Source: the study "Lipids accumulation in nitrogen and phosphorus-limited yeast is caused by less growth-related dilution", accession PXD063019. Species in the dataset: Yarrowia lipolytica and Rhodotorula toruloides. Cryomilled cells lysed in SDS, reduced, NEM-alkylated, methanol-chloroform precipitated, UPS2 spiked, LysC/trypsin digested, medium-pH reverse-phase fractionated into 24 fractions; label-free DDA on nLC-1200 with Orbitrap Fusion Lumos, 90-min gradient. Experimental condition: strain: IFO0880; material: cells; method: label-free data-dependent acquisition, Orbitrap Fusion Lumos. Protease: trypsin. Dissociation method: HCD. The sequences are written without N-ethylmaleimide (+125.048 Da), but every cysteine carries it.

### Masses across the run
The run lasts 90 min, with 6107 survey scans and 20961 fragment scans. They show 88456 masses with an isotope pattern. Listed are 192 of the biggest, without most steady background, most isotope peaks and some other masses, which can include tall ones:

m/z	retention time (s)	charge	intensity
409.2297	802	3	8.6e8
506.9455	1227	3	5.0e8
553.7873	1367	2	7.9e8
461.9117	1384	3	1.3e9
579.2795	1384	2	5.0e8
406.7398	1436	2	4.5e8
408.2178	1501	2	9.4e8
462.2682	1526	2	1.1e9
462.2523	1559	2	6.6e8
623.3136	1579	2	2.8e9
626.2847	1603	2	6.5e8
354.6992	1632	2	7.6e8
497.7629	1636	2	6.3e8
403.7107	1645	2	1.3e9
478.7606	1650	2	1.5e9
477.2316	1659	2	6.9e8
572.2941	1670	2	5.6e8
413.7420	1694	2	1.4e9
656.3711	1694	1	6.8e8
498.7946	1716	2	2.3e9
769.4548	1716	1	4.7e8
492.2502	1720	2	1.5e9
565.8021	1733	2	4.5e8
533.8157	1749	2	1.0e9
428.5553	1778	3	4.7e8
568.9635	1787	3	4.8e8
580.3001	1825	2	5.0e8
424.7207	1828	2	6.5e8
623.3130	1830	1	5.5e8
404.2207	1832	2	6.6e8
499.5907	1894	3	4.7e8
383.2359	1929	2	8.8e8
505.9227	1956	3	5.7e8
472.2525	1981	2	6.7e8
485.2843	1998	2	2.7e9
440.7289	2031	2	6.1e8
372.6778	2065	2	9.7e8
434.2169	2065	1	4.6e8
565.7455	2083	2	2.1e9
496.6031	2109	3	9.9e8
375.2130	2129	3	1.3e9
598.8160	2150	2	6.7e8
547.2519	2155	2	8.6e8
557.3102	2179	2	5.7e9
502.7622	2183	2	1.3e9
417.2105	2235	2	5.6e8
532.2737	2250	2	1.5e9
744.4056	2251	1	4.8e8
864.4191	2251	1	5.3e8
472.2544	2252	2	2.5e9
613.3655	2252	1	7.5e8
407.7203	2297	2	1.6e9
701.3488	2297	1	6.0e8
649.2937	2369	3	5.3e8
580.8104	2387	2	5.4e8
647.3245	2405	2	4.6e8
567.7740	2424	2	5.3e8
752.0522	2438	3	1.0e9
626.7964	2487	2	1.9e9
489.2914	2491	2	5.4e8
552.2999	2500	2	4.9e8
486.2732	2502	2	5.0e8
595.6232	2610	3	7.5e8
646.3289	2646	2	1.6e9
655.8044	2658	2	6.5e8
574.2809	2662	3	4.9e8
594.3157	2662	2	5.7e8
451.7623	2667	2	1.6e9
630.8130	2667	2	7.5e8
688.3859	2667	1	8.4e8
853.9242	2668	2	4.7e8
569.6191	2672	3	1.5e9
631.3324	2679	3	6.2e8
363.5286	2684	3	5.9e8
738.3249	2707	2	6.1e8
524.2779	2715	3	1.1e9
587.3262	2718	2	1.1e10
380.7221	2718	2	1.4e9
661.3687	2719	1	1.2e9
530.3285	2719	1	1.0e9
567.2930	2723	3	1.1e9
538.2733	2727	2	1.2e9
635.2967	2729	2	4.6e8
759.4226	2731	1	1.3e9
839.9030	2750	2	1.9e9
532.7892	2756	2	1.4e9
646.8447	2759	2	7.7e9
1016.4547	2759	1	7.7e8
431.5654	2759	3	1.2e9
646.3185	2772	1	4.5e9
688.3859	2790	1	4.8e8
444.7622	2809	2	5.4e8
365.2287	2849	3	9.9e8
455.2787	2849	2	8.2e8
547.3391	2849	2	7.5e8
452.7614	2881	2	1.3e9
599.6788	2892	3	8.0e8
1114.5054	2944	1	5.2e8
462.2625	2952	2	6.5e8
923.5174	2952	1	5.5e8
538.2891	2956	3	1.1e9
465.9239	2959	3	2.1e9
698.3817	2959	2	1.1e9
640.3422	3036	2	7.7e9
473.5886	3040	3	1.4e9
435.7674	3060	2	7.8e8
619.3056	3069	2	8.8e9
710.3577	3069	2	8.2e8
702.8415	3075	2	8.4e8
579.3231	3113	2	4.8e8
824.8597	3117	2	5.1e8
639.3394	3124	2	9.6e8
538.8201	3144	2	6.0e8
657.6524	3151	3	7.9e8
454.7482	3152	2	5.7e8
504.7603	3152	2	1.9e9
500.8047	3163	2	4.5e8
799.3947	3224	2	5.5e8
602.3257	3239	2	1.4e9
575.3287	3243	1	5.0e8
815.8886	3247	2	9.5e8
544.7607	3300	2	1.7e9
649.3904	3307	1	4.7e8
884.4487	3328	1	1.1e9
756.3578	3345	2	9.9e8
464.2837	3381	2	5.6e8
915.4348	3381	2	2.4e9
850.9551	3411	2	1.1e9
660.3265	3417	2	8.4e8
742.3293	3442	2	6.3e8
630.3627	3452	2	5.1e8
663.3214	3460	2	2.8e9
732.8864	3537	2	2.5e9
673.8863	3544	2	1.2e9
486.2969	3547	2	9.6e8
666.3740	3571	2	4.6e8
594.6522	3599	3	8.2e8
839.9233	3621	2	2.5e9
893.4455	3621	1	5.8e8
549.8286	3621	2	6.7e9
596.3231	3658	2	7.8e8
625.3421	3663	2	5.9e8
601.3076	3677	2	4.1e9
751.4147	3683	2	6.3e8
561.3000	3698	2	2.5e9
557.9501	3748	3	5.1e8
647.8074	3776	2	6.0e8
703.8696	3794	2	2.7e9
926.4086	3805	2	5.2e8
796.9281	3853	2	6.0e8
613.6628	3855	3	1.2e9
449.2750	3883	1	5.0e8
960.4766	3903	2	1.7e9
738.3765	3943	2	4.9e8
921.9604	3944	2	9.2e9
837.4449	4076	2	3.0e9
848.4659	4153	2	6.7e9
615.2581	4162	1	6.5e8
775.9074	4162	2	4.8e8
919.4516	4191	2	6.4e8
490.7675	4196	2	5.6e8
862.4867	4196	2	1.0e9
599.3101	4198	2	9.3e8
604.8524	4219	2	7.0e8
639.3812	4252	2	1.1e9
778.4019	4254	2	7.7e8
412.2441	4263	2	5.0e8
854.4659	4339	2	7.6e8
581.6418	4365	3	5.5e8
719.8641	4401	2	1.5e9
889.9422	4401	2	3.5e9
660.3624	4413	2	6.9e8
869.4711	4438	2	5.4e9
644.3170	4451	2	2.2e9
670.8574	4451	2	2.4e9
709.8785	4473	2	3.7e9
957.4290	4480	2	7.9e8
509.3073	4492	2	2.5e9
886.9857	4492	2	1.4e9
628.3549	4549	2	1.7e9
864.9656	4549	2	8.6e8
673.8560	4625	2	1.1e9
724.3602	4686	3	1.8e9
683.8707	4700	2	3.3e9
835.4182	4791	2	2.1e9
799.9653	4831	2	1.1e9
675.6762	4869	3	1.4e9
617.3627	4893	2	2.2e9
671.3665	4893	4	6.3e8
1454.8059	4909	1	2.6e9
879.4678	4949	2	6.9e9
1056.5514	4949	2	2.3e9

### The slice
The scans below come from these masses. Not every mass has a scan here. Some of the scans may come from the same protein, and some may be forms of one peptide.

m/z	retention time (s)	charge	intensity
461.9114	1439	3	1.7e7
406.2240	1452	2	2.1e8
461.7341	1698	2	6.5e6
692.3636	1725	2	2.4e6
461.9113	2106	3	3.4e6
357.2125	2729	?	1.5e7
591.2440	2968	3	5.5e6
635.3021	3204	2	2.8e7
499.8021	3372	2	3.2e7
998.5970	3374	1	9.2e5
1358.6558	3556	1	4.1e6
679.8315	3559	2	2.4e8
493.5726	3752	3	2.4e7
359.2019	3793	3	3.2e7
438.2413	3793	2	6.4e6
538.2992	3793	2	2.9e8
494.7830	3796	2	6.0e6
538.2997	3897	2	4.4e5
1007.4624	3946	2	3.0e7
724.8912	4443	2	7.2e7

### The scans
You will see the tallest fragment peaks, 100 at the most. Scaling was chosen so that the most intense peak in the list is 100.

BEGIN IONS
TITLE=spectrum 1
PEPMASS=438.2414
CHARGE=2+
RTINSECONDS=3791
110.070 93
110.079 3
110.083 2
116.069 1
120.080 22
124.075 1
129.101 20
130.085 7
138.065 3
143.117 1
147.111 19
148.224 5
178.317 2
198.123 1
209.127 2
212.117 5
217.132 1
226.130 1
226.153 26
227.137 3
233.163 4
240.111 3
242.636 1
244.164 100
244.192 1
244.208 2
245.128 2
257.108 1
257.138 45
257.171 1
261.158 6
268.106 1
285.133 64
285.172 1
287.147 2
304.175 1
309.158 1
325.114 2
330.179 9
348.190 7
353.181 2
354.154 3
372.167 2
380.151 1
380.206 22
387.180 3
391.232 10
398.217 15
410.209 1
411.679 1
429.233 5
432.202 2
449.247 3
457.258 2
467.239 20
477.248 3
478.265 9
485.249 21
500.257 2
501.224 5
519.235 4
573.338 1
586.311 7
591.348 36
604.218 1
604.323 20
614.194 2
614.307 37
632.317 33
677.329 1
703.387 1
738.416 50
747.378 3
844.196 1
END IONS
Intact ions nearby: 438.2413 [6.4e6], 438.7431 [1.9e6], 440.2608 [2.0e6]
Top hit: HFLSFPK - secure
From: Isoleucine--tRNA ligase, cytoplasmic (AAT19DRAFT_13446, A0A2T0AEL0)
Explained peaks: 110.07 (Imm-H), 120.08 (Imm-F), 129.10 (y1-H2O+), 130.09 (y1-NH3+), 147.11 (y1+), 217.13 (internal FP-CO), 226.15 (y2-H2O+), 227.14 (y2-NH3+), 233.16 (internal FL-CO), 244.16 (y2+), 245.13 (internal FP), 257.14 (a2+), 261.16 (internal FL), 285.13 (b2+), 330.18 (internal FLS-H2O), 348.19 (internal FLS), 380.21 (b3-H2O+), 391.23 (y3+), 398.22 (b3+), 429.23 (parent-H2O++), 467.24 (b4-H2O+), 478.27 (y4+), 485.25 (b4+), 573.34 (y5-H2O+), 591.35 (y5+), 604.32 (a5+), 614.31 (b5-H2O+), 632.32 (b5+), 738.42 (y6+)

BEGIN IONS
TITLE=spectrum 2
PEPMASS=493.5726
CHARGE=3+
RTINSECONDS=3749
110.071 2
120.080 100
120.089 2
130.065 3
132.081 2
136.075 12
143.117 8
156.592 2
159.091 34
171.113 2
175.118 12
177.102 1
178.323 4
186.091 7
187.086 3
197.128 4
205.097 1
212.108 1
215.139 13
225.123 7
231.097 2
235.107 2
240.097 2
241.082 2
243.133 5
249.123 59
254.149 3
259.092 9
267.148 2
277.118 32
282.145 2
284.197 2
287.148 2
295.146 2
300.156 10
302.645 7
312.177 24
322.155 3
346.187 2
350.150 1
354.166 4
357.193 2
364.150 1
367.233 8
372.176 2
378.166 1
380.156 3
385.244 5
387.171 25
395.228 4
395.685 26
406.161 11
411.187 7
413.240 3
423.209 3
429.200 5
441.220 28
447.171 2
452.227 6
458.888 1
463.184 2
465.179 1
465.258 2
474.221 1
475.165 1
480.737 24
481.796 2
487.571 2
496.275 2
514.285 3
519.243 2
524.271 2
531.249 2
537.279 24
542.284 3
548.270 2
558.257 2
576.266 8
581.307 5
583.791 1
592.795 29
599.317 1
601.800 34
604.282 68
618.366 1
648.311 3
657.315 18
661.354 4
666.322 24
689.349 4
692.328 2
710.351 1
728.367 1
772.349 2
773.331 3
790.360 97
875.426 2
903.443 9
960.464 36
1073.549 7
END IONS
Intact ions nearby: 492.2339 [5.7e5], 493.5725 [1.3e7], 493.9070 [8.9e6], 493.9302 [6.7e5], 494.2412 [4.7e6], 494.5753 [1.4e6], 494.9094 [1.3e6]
Top hit: FEELGIWYEHR - secure
From: isocitrate dehydrogenase (NADP(+)) (FGENESH: predicted gene_15.66, A0A0K3CMN9)
Explained peaks: 110.07 (Imm-H), 120.08 (Imm-F), 136.08 (Imm-Y), 143.12 (internal LG-CO), 156.59 (y2++), 159.09 (Imm-W), 171.11 (internal LG), 175.12 (y1+), 212.11 (y3-H2O++), 215.14 (internal EL-CO), 225.12 (internal EL-H2O), 231.10 (internal EE-CO), 241.08 (internal EE-H2O), 243.13 (internal EL), 249.12 (a2+), 259.09 (internal EE), 277.12 (b2+), 282.15 (internal ELG-H2O), 284.20 (internal LGI), 300.16 (internal ELG), 302.65 (y4++), 312.18 (y2+), 322.16 (internal WY-CO), 350.15 (internal WY), 354.17 (internal EEL-H2O), 357.19 (internal GIW), 372.18 (internal EEL), 378.17 (a3+), 387.17 (y5-NH3++), 395.69 (y5++), 406.16 (b3+), 413.24 (internal ELGI), 423.21 (y3-H2O+), 429.20 (internal EELG), 441.22 (y3+), 452.23 (y6++), 480.74 (y7++), 487.57 (parent-H2O+++), 519.24 (b4+), 537.28 (y8++), 548.27 (a5+), 558.26 (b5-H2O+), 576.27 (b5+), 592.80 (y9-H2O++), 601.80 (y9++), 604.28 (y4+), 657.32 (y10-H2O++), 661.35 (a6+), 666.32 (y10++), 689.35 (b6+), 772.35 (y5-H2O+), 773.33 (y5-NH3+), 790.36 (y5+), 875.43 (b7+), 903.44 (y6+), 960.46 (y7+), 1073.55 (y8+)

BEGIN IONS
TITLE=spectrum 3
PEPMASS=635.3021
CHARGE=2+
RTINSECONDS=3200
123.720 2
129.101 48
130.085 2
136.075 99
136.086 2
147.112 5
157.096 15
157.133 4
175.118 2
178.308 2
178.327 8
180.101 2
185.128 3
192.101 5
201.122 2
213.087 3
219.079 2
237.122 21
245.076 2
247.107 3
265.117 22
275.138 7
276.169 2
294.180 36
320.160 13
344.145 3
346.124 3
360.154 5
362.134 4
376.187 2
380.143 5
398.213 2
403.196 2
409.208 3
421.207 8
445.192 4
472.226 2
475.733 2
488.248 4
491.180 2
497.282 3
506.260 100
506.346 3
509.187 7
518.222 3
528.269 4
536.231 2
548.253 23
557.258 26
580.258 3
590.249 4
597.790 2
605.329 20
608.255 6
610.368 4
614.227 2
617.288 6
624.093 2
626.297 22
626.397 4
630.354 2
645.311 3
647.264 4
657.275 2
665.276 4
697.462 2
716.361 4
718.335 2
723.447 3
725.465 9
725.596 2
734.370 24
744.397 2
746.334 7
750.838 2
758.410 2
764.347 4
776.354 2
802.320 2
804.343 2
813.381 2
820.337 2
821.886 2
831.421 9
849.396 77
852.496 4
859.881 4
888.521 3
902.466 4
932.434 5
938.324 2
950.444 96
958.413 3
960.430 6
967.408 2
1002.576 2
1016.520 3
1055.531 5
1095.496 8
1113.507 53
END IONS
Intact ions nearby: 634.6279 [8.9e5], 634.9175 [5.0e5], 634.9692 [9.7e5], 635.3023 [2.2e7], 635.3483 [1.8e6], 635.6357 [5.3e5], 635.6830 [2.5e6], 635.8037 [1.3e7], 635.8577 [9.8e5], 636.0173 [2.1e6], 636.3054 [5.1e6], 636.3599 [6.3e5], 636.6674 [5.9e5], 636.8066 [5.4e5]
Top hit: GVYTDEVPDFK - secure
From: Isoleucine--tRNA ligase, cytoplasmic (AAT19DRAFT_13446, A0A2T0AEL0)
Explained peaks: 129.10 (a2+), 130.09 (y1-NH3+), 136.08 (Imm-Y), 147.11 (y1+), 157.10 (b2+), 213.09 (internal PD), 237.12 (internal YT-CO), 245.08 (internal DE), 247.11 (internal YT-H2O), 265.12 (internal YT), 276.17 (y2-H2O+), 294.18 (y2+), 320.16 (b3+), 344.15 (internal DEV), 346.12 (internal TDE), 360.15 (internal PDF), 362.13 (internal YTD-H2O), 380.14 (internal YTD), 403.20 (b4-H2O+), 409.21 (y3+), 421.21 (b4+), 445.19 (internal TDEV), 488.25 (y4-H2O+), 506.26 (y4+), 509.19 (internal YTDE), 518.22 (b5-H2O+), 536.23 (b5+), 548.25 (y9-H2O++), 557.26 (y9++), 597.79 (y10-H2O++), 605.33 (y5+), 626.30 (parent-H2O++), 647.26 (b6-H2O+), 665.28 (b6+), 716.36 (y6-H2O+), 734.37 (y6+), 746.33 (b7-H2O+), 764.35 (b7+), 849.40 (y7+), 932.43 (y8-H2O+), 950.44 (y8+), 958.41 (b9-H2O+), 1095.50 (y9-H2O+), 1113.51 (y9+)
Probable second peptide in the scan: TRIVGVVYNASNNELVR/3 at m/z 635.35, with 175.12 (y1+), 626.40 (b6+), 630.35 (y5+), 725.47 (b7+), 744.40 (y6+), 902.47 (y8+), 1002.58 (b9+)

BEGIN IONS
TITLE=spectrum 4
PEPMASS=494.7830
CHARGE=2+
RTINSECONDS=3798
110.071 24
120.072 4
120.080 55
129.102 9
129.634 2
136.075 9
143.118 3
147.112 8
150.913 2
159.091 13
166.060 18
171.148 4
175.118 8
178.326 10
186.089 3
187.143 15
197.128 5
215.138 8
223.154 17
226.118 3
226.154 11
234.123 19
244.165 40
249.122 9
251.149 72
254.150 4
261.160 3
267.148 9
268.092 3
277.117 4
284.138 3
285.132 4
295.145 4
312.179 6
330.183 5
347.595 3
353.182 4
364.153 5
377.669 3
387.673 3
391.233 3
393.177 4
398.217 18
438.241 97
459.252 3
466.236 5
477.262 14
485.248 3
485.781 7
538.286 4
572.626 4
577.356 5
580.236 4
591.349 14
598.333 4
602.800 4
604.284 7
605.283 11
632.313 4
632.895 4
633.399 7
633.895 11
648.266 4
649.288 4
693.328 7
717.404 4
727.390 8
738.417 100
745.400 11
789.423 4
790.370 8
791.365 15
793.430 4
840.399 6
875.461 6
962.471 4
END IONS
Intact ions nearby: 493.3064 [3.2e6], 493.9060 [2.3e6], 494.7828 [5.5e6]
Relative to scan 1, this peptide measures about 113.08 Da heavier. Shared peaks include that scan's y1+, y2+, y3+, y5+ and y6+. Moved by the same mass: scan 1's b2+ to 398.22 (b3+ here), b4+ to 598.33 (b5+ here), b5+ to 745.40 (b6+ here).
Top hit: LHFLSFPK - secure
From: Isoleucine--tRNA ligase, cytoplasmic (AAT19DRAFT_13446, A0A2T0AEL0)
Explained peaks: 110.07 (Imm-H), 120.08 (Imm-F), 129.10 (y1-H2O+), 147.11 (y1+), 223.15 (a2+), 226.15 (y2-H2O+), 244.17 (y2+), 251.15 (b2+), 261.16 (internal FL), 285.13 (internal HF), 391.23 (y3+), 398.22 (b3+), 438.24 (y7++), 485.25 (internal HFLS), 485.78 (parent-H2O++), 591.35 (y5+), 598.33 (b5+), 717.40 (a6+), 727.39 (b6-H2O+), 738.42 (y6+), 745.40 (b6+)

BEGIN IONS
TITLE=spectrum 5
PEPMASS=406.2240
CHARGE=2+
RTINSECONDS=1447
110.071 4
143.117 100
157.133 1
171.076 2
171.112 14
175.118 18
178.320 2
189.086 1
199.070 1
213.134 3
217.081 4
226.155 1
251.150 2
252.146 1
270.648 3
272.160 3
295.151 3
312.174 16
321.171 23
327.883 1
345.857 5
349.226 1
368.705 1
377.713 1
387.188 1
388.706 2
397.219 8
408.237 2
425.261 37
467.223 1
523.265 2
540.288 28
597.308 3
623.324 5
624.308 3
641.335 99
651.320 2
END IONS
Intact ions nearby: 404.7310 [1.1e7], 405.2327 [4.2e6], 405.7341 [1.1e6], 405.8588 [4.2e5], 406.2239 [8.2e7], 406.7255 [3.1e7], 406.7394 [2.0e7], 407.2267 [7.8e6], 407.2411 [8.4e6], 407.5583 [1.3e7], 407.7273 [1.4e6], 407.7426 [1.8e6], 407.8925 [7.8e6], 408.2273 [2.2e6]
Top hit: GITDLHR - probable
From: Isoleucine--tRNA ligase, cytoplasmic (AAT19DRAFT_13446, A0A2T0AEL0)
Explained peaks: 110.07 (Imm-H), 143.12 (a2+), 171.11 (b2+), 175.12 (y1+), 189.09 (internal TD-CO), 199.07 (internal TD-H2O), 217.08 (internal TD), 251.15 (internal LH), 270.65 (y4++), 272.16 (b3+), 295.15 (y2-NH3+), 312.17 (y2+), 321.17 (y5++), 368.71 (y6-H2O++), 377.71 (y6++), 387.19 (b4+), 397.22 (parent-H2O++), 408.24 (y3-NH3+), 425.26 (y3+), 467.22 (internal TDLH), 523.27 (y4-NH3+), 540.29 (y4+), 623.32 (y5-H2O+), 624.31 (y5-NH3+), 641.34 (y5+)

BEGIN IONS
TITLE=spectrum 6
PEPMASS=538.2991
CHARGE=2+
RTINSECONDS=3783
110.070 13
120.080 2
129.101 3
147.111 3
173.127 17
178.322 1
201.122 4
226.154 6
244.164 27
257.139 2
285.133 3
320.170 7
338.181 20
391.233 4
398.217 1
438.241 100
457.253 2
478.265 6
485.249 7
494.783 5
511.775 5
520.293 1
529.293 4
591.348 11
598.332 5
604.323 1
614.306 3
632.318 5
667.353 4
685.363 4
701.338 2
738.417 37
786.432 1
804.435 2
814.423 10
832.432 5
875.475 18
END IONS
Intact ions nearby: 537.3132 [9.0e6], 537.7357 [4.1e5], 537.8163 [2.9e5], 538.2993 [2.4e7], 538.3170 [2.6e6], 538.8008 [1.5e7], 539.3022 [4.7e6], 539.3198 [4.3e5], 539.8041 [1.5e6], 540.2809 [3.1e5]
Compared with scan 4, this peptide measures about 87.03 Da heavier. Shared peaks include that scan's y1+, y2+, y3+, y5+, y6+ and y7++. Shifted by that mass: scan 4's b2+ to 338.18 (b3+ here), b3+ to 485.25 (b4+ here), b5+ to 685.36 (b6+ here), b6+ to 832.43 (b7+ here).
Top hit: SLHFLSFPK - secure
From: Isoleucine--tRNA ligase, cytoplasmic (AAT19DRAFT_13446, A0A2T0AEL0)
Explained peaks: 110.07 (Imm-H), 120.08 (Imm-F), 129.10 (y1-H2O+), 147.11 (y1+), 173.13 (a2+), 201.12 (b2+), 226.15 (y2-H2O+), 244.16 (y2+), 257.14 (internal HF-CO), 285.13 (internal HF), 320.17 (b3-H2O+), 338.18 (b3+), 391.23 (y3+), 398.22 (internal LHF), 438.24 (y7++), 457.25 (a4+), 478.27 (y4+), 485.25 (b4+), 494.78 (y8++), 529.29 (parent-H2O++), 591.35 (y5+), 598.33 (b5+), 667.35 (b6-H2O+), 685.36 (b6+), 738.42 (y6+), 804.44 (a7+), 814.42 (b7-H2O+), 832.43 (b7+), 875.48 (y7+)

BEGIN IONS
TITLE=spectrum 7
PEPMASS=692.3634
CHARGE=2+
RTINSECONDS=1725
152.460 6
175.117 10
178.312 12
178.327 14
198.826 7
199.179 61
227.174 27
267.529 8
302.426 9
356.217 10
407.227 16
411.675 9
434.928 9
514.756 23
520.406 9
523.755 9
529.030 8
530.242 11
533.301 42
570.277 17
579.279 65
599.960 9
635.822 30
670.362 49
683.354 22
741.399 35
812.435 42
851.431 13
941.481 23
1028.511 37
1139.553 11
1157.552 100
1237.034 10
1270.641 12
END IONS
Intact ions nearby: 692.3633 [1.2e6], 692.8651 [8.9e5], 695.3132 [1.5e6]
Top hit: IIESEAAHGTVTR - secure
From: isocitrate dehydrogenase (NADP(+)) (FGENESH: predicted gene_15.66, A0A0K3CMN9)
Explained peaks: 175.12 (y1+), 199.18 (a2+), 227.17 (b2+), 356.22 (b3+), 514.76 (y10++), 533.30 (y5+), 570.28 (y11-H2O++), 579.28 (y11++), 635.82 (y12++), 670.36 (y6+), 683.35 (parent-H2O++), 741.40 (y7+), 812.44 (y8+), 851.43 (b8+), 941.48 (y9+), 1028.51 (y10+), 1139.55 (y11-H2O+), 1157.55 (y11+), 1270.64 (y12+)

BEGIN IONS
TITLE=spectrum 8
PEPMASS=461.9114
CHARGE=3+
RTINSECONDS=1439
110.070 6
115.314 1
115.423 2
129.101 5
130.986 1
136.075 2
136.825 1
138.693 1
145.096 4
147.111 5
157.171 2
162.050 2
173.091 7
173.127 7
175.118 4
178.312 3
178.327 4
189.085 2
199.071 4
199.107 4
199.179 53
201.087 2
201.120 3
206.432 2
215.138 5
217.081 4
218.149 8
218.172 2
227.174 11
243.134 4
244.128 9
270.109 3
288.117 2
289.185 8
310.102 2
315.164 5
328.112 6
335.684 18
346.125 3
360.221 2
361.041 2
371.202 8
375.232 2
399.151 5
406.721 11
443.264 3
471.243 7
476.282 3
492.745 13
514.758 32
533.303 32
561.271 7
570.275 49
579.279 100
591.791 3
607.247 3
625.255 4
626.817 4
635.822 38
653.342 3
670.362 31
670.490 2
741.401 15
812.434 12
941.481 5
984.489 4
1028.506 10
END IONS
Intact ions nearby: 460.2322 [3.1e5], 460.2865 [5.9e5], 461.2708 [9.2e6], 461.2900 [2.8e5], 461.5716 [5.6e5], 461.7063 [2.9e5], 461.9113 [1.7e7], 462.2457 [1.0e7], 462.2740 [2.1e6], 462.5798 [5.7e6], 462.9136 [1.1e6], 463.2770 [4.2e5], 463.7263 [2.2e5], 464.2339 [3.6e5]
The same neutral mass as scan 7, at another charge, but 5 min earlier. Recurring here: scan 7's y6+, y7+, y8+, y9+, y10+, y10++, y11++ and y12++.
Top hit: IIESEAAHGTVTR - secure
From: isocitrate dehydrogenase (NADP(+)) (FGENESH: predicted gene_15.66, A0A0K3CMN9)
Explained peaks: 110.07 (Imm-H), 173.09 (internal EA-CO), 175.12 (y1+), 189.09 (internal ES-CO), 199.07 (internal ES-H2O), 199.18 (a2+), 201.09 (internal EA), 215.14 (internal IE-CO), 217.08 (internal ES), 227.17 (b2+), 243.13 (internal IE), 270.11 (internal SEA-H2O), 288.12 (internal SEA), 328.11 (internal ESE-H2O), 335.68 (y6++), 346.13 (internal ESE), 371.20 (y7++), 375.23 (y3+), 406.72 (y8++), 471.24 (y9++), 476.28 (y4+), 514.76 (y10++), 533.30 (y5+), 570.28 (y11-H2O++), 579.28 (y11++), 626.82 (y12-H2O++), 635.82 (y12++), 670.36 (y6+), 741.40 (y7+), 812.43 (y8+), 941.48 (y9+), 1028.51 (y10+)

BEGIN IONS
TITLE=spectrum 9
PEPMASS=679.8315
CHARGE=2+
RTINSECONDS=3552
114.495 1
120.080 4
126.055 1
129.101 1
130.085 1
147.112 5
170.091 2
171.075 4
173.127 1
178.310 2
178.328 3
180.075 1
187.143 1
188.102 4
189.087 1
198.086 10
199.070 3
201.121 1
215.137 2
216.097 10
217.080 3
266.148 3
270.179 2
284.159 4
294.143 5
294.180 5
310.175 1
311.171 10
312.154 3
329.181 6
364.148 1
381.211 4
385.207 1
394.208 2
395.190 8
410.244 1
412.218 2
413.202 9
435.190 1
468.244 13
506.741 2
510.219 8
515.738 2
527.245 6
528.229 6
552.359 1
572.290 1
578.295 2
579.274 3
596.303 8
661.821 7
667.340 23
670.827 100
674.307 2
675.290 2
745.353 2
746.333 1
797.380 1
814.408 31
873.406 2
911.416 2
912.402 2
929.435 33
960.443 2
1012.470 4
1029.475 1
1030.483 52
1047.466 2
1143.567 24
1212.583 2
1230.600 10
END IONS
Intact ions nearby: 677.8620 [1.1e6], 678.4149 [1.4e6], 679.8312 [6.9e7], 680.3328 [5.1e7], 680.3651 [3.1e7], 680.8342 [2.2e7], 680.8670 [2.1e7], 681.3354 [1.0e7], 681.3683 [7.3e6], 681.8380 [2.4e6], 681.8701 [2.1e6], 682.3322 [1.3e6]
Top hit: QSITDFAQSSFK - secure
From: isocitrate dehydrogenase (NADP(+)) (FGENESH: predicted gene_15.66, A0A0K3CMN9)
Explained peaks: 120.08 (Imm-F), 129.10 (y1-H2O+), 130.09 (y1-NH3+), 147.11 (y1+), 173.13 (internal SI-CO), 187.14 (internal IT-CO), 188.10 (a2+), 189.09 (internal TD-CO), 198.09 (b2-H2O+), 199.07 (b2-NH3+), 201.12 (internal SI), 215.14 (internal IT), 216.10 (b2+), 217.08 (internal TD), 294.18 (y2+), 311.17 (b3-H2O+), 312.15 (b3-NH3+), 329.18 (b3+), 364.15 (internal TDF), 381.21 (y3+), 412.22 (b4-H2O+), 413.20 (b4-NH3+), 468.24 (y4+), 506.74 (y9-H2O++), 527.25 (b5-H2O+), 528.23 (b5-NH3+), 572.29 (y10++), 578.30 (y5-H2O+), 579.27 (y5-NH3+), 596.30 (y5+), 667.34 (y6+), 670.83 (parent-H2O++), 674.31 (b6-H2O+), 675.29 (b6-NH3+), 745.35 (b7-H2O+), 746.33 (b7-NH3+), 797.38 (y7-NH3+), 814.41 (y7+), 873.41 (b8-H2O+), 911.42 (y8-H2O+), 912.40 (y8-NH3+), 929.44 (y8+), 960.44 (b9-H2O+), 1012.47 (y9-H2O+), 1030.48 (y9+), 1047.47 (b10-H2O+), 1143.57 (y10+), 1212.58 (y11-H2O+), 1230.60 (y11+)

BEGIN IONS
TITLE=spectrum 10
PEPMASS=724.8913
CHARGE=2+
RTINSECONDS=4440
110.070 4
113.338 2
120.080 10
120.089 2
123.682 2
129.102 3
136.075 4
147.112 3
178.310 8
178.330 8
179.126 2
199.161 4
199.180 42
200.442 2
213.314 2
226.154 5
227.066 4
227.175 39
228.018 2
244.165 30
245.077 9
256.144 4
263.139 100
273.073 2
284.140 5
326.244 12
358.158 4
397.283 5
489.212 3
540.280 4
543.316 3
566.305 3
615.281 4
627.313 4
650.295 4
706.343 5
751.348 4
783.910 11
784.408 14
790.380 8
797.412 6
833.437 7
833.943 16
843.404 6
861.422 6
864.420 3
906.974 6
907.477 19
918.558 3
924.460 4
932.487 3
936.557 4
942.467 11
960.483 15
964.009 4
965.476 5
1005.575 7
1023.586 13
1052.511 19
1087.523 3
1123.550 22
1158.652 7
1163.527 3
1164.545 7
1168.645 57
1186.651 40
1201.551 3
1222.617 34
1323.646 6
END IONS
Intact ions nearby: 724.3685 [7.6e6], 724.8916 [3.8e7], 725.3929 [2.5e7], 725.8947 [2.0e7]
Top hit: IIVASTLTHSYPF - secure
From: Isoleucine--tRNA ligase, cytoplasmic (AAT19DRAFT_13446, A0A2T0AEL0)
Explained peaks: 110.07 (Imm-H), 120.08 (Imm-F), 136.08 (Imm-Y), 199.18 (a2+), 227.18 (b2+), 263.14 (y2+), 326.24 (b3+), 397.28 (b4+), 489.21 (internal THSY), 650.30 (y5+), 751.35 (y6+), 864.42 (y7+), 918.56 (b9-H2O+), 936.56 (b9+), 965.48 (y8+), 1005.58 (b10-H2O+), 1023.59 (b10+), 1052.51 (y9+), 1123.55 (y10+), 1158.65 (a11+), 1168.65 (b11-H2O+), 1186.65 (b11+), 1222.62 (y11+)

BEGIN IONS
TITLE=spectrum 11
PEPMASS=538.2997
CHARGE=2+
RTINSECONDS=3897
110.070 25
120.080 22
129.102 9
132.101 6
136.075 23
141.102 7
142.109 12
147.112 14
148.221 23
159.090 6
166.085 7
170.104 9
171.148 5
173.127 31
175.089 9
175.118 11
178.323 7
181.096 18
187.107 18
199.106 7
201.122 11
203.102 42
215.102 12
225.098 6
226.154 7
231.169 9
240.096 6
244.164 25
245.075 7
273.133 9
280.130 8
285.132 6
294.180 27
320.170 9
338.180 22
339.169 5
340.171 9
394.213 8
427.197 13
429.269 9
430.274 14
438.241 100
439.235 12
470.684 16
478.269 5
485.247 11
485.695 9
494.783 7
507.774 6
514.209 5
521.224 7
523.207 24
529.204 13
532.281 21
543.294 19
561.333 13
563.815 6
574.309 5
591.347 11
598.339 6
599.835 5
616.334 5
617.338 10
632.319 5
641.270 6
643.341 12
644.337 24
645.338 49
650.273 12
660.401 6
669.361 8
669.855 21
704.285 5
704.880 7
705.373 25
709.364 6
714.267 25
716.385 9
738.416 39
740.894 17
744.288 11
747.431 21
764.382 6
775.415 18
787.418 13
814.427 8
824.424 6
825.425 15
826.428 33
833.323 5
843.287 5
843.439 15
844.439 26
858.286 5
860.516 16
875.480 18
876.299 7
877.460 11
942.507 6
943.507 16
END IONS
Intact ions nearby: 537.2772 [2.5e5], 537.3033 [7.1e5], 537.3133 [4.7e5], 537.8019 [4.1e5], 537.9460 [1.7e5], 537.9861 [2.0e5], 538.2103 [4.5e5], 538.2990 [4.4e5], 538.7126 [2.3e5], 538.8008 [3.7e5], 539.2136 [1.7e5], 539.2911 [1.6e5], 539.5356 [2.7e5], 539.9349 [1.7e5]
Same precursor as scan 6, but 2 min later. Recurring here: that scan's y1+, y2+, y4+, y5+, y6+, y7+, y7++ and y8++.
Top hit: SLHFLSFPK - secure
From: Isoleucine--tRNA ligase, cytoplasmic (AAT19DRAFT_13446, A0A2T0AEL0)
Explained peaks: 110.07 (Imm-H), 120.08 (Imm-F), 129.10 (y1-H2O+), 147.11 (y1+), 173.13 (a2+), 201.12 (b2+), 226.15 (y2-H2O+), 244.16 (y2+), 320.17 (b3-H2O+), 338.18 (b3+), 438.24 (y7++), 478.27 (y4+), 485.25 (b4+), 494.78 (y8++), 591.35 (y5+), 598.34 (b5+), 738.42 (y6+), 814.43 (b7-H2O+), 875.48 (y7+)

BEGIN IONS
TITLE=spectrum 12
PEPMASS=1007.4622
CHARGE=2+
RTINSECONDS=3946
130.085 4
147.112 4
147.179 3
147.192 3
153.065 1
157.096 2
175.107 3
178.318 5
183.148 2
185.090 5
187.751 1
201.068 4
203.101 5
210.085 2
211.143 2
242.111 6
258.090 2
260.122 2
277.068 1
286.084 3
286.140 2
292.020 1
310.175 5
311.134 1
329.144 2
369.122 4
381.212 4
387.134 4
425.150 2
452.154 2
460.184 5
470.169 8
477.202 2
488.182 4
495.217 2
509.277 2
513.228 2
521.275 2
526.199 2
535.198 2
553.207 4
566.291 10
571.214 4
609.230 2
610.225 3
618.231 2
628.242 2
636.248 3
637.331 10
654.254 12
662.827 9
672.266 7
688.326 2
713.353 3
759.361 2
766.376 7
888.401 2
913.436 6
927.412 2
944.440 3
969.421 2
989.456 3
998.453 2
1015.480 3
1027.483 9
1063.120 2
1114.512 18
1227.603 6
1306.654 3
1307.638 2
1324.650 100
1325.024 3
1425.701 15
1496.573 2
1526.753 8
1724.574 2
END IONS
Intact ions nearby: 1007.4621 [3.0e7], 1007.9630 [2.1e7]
Top hit: TTGCTTPLSNFEAGQAYK - secure
From: Isoleucine--tRNA ligase, cytoplasmic (AAT19DRAFT_13446, A0A2T0AEL0)
Explained peaks: 130.09 (y1-NH3+), 147.11 (y1+), 175.11 (a2+), 183.15 (internal PL-CO), 185.09 (b2-H2O+), 203.10 (b2+), 211.14 (internal PL), 242.11 (b3-H2O+), 258.09 (internal GC-CO), 260.12 (b3+), 286.08 (internal GC), 310.18 (y2+), 369.12 (internal TGC-H2O), 381.21 (y3+), 387.13 (internal TGC), 460.18 (a4+), 470.17 (b4-H2O+), 488.18 (b4+), 509.28 (y4+), 566.29 (y5+), 571.21 (b5-H2O+), 637.33 (y6+), 662.83 (y12++), 672.27 (b6-H2O+), 688.33 (internal PLSNFE), 713.35 (y13++), 766.38 (y7+), 913.44 (y8+), 969.42 (b9-H2O+), 998.45 (parent-H2O++), 1027.48 (y9+), 1114.51 (y10+), 1227.60 (y11+), 1306.65 (y12-H2O+), 1307.64 (y12-NH3+), 1324.65 (y12+), 1425.70 (y13+), 1526.75 (y14+)

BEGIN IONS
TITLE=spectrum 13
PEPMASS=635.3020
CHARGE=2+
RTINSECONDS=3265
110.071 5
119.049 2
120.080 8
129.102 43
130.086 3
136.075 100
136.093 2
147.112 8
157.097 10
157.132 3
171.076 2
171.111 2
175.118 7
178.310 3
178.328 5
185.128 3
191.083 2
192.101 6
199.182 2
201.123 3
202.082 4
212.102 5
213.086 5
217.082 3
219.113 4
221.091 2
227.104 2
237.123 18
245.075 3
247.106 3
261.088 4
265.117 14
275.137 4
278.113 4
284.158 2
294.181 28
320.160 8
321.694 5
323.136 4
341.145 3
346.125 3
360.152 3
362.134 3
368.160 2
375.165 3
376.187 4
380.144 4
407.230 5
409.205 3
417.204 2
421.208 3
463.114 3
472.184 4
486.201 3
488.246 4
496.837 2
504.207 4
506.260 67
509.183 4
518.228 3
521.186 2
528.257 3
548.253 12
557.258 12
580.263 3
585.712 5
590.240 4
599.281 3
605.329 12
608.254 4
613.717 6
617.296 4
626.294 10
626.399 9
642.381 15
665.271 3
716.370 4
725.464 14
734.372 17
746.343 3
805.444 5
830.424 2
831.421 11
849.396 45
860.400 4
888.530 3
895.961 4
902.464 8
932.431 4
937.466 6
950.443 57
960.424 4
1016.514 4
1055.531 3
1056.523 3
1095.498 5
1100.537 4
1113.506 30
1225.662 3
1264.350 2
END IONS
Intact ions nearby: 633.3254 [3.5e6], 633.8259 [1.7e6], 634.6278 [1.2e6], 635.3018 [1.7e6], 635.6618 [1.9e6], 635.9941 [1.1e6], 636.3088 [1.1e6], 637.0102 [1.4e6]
The same precursor as scan 3. The peaks in common include scan 3's y3+, y4+, y5+, y6+, y7+, y8+, y9+ and y9++.
Top hit: GVYTDEVPDFK - secure
From: Isoleucine--tRNA ligase, cytoplasmic (AAT19DRAFT_13446, A0A2T0AEL0)
Explained peaks: 120.08 (Imm-F), 129.10 (a2+), 130.09 (y1-NH3+), 136.08 (Imm-Y), 147.11 (y1+), 157.10 (b2+), 213.09 (internal PD), 217.08 (internal TD), 237.12 (internal YT-CO), 245.08 (internal DE), 247.11 (internal YT-H2O), 265.12 (internal YT), 294.18 (y2+), 320.16 (b3+), 346.13 (internal TDE), 360.15 (internal PDF), 362.13 (internal YTD-H2O), 380.14 (internal YTD), 409.21 (y3+), 421.21 (b4+), 488.25 (y4-H2O+), 506.26 (y4+), 509.18 (internal YTDE), 518.23 (b5-H2O+), 548.25 (y9-H2O++), 557.26 (y9++), 605.33 (y5+), 626.29 (parent-H2O++), 665.27 (b6+), 734.37 (y6+), 849.40 (y7+), 932.43 (y8-H2O+), 950.44 (y8+), 1095.50 (y9-H2O+), 1113.51 (y9+)

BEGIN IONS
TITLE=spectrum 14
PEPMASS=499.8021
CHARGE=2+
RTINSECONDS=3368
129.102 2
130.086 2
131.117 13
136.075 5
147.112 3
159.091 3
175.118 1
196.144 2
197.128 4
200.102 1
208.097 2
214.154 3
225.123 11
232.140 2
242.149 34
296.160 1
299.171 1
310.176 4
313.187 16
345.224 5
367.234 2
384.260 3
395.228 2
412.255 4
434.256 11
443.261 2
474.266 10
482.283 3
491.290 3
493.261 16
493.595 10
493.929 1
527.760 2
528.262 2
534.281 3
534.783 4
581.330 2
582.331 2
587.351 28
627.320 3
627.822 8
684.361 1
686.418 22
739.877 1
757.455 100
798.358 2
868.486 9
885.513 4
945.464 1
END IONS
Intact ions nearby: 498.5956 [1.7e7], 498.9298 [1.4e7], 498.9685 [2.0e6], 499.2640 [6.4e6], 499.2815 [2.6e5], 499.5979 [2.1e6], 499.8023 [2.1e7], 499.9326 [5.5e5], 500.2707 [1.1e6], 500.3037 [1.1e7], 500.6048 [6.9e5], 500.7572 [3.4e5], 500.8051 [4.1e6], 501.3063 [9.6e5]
Top hit: LQAVIELGR - secure
From: Isoleucine--tRNA ligase, cytoplasmic (AAT19DRAFT_13446, A0A2T0AEL0)
Explained peaks: 175.12 (y1+), 200.10 (internal QA), 214.15 (a2+), 225.12 (b2-NH3+), 232.14 (y2+), 242.15 (b2+), 296.16 (b3-NH3+), 299.17 (internal QAV), 313.19 (b3+), 345.22 (y3+), 384.26 (a4+), 395.23 (b4-NH3+), 412.26 (b4+), 434.26 (y8-H2O++), 443.26 (y8++), 474.27 (y4+), 491.29 (parent-NH3++), 587.35 (y5+), 686.42 (y6+), 757.46 (y7+), 868.49 (y8-NH3+), 885.51 (y8+)

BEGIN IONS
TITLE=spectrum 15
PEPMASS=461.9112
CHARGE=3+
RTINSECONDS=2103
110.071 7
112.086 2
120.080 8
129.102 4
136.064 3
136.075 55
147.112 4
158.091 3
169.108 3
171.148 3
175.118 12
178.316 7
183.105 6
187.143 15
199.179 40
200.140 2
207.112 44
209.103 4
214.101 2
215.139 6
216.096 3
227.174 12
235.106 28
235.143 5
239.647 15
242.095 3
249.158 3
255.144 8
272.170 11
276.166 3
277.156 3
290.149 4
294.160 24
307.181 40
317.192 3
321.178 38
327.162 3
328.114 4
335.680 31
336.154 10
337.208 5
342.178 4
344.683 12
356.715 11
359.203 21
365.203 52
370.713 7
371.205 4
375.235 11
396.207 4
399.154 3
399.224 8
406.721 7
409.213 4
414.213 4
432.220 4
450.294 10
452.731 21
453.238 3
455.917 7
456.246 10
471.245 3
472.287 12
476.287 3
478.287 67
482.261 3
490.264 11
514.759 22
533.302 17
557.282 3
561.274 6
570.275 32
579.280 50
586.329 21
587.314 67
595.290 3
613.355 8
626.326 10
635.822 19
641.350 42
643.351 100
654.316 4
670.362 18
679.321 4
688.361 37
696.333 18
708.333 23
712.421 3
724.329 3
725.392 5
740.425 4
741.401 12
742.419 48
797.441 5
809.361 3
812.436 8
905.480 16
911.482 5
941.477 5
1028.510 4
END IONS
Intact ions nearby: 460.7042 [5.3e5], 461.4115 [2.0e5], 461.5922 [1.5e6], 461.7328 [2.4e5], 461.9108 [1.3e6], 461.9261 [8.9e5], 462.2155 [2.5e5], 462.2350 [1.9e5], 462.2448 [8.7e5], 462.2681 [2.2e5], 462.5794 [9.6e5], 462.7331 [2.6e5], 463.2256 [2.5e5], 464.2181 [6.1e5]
Same neutral mass as scan 7, in a different charge state, but 6 min later. Shared peaks include that scan's y6+, y7+, y8+, y9+, y10+, y10++, y11++ and y12++.
Top hit: IIESEAAHGTVTR - secure
From: isocitrate dehydrogenase (NADP(+)) (FGENESH: predicted gene_15.66, A0A0K3CMN9)
Explained peaks: 110.07 (Imm-H), 112.09 (Imm-R-NH3), 158.09 (y1-NH3+), 175.12 (y1+), 199.18 (a2+), 227.17 (b2+), 276.17 (y2+), 335.68 (y6++), 371.21 (y7++), 375.24 (y3+), 406.72 (y8++), 471.25 (y9++), 476.29 (y4+), 514.76 (y10++), 533.30 (y5+), 570.28 (y11-H2O++), 579.28 (y11++), 635.82 (y12++), 670.36 (y6+), 741.40 (y7+), 812.44 (y8+), 941.48 (y9+), 1028.51 (y10+)

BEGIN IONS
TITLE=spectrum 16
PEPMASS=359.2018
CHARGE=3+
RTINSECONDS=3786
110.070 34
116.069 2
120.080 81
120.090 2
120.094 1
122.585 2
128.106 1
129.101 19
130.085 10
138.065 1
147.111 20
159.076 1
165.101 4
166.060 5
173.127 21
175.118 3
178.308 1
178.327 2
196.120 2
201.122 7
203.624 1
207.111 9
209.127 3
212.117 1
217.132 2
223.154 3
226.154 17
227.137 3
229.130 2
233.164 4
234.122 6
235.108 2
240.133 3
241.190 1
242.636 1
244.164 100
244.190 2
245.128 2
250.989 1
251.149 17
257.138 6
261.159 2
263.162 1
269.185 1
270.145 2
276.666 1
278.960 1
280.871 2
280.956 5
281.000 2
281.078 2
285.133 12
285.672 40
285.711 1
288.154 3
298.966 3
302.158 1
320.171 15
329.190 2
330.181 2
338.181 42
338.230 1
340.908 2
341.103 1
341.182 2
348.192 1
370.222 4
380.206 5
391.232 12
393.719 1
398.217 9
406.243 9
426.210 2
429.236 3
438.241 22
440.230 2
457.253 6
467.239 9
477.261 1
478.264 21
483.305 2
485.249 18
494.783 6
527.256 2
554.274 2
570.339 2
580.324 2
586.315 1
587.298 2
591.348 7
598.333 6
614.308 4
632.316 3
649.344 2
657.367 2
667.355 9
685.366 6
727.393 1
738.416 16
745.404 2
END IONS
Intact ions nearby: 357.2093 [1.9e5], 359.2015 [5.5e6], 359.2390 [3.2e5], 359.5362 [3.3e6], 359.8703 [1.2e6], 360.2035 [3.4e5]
Same neutral mass as scan 6, in a different charge state and at about the same time. The peaks in common include that scan's y1+, y2+, y3+, y4+, y5+, y6+, y7++ and y8++.
Top hit: SLHFLSFPK - secure
From: Isoleucine--tRNA ligase, cytoplasmic (AAT19DRAFT_13446, A0A2T0AEL0)
Explained peaks: 110.07 (Imm-H), 120.08 (Imm-F), 122.59 (y2++), 129.10 (y1-H2O+), 130.09 (y1-NH3+), 147.11 (y1+), 173.13 (a2+), 196.12 (y3++), 201.12 (b2+), 207.11 (internal SF-CO), 217.13 (internal FP-CO), 223.15 (internal LH-CO), 226.15 (y2-H2O+), 227.14 (y2-NH3+), 233.16 (internal FL-CO), 234.12 (b4-H2O++), 235.11 (internal SF), 244.16 (y2+), 245.13 (internal FP), 251.15 (internal LH), 257.14 (internal HF-CO), 261.16 (internal FL), 285.13 (internal HF), 320.17 (b3-H2O+), 330.18 (internal FLS-H2O), 338.18 (b3+), 348.19 (internal FLS), 391.23 (y3+), 398.22 (internal LHF), 429.24 (y7-H2O++), 438.24 (y7++), 457.25 (a4+), 467.24 (b4-H2O+), 478.26 (y4+), 485.25 (b4+), 494.78 (y8++), 570.34 (a5+), 580.32 (b5-H2O+), 591.35 (y5+), 598.33 (b5+), 657.37 (a6+), 667.36 (b6-H2O+), 685.37 (b6+), 738.42 (y6+)

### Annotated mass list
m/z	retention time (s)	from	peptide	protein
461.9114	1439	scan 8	IIESEAAHGTVTR	isocitrate dehydrogenase (NADP(+)) (A0A0K3CMN9)
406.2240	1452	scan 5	GITDLHR	Isoleucine--tRNA ligase, cytoplasmic (A0A2T0AEL0)
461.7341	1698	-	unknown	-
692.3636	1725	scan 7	IIESEAAHGTVTR	isocitrate dehydrogenase (NADP(+)) (A0A0K3CMN9)
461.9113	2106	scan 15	IIESEAAHGTVTR	isocitrate dehydrogenase (NADP(+)) (A0A0K3CMN9)
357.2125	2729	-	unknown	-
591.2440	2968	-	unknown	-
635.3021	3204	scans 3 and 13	GVYTDEVPDFK	Isoleucine--tRNA ligase, cytoplasmic (A0A2T0AEL0)
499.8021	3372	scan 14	LQAVIELGR	Isoleucine--tRNA ligase, cytoplasmic (A0A2T0AEL0)
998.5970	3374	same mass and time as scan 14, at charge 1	LQAVIELGR	Isoleucine--tRNA ligase, cytoplasmic (A0A2T0AEL0)
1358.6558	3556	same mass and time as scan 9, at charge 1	QSITDFAQSSFK	isocitrate dehydrogenase (NADP(+)) (A0A0K3CMN9)
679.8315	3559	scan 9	QSITDFAQSSFK	isocitrate dehydrogenase (NADP(+)) (A0A0K3CMN9)
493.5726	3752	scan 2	FEELGIWYEHR	isocitrate dehydrogenase (NADP(+)) (A0A0K3CMN9)
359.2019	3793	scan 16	SLHFLSFPK	Isoleucine--tRNA ligase, cytoplasmic (A0A2T0AEL0)
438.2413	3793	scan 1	HFLSFPK	Isoleucine--tRNA ligase, cytoplasmic (A0A2T0AEL0)
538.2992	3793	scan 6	SLHFLSFPK	Isoleucine--tRNA ligase, cytoplasmic (A0A2T0AEL0)
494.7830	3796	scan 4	LHFLSFPK	Isoleucine--tRNA ligase, cytoplasmic (A0A2T0AEL0)
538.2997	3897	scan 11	SLHFLSFPK	Isoleucine--tRNA ligase, cytoplasmic (A0A2T0AEL0)
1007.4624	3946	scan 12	TTGCTTPLSNFEAGQAYK	Isoleucine--tRNA ligase, cytoplasmic (A0A2T0AEL0)
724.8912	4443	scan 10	IIVASTLTHSYPF	Isoleucine--tRNA ligase, cytoplasmic (A0A2T0AEL0)

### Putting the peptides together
- Scans 1, 3, 4, 5, 6, 10, 11, 12, 13, 14 and 16: 8 peptides of Isoleucine--tRNA ligase, cytoplasmic (AAT19DRAFT_13446, A0A2T0AEL0). These scans cover residues 197-214, 377-387, 408-420, 516-522, 841-849 and 866-874 of its 1117 residues.
- Scans 2, 7, 8, 9 and 15: 3 peptides of isocitrate dehydrogenase (NADP(+)) (FGENESH: predicted gene_15.66, A0A0K3CMN9). These scans cover residues 293-304, 345-355 and 408-420 of its 522 residues.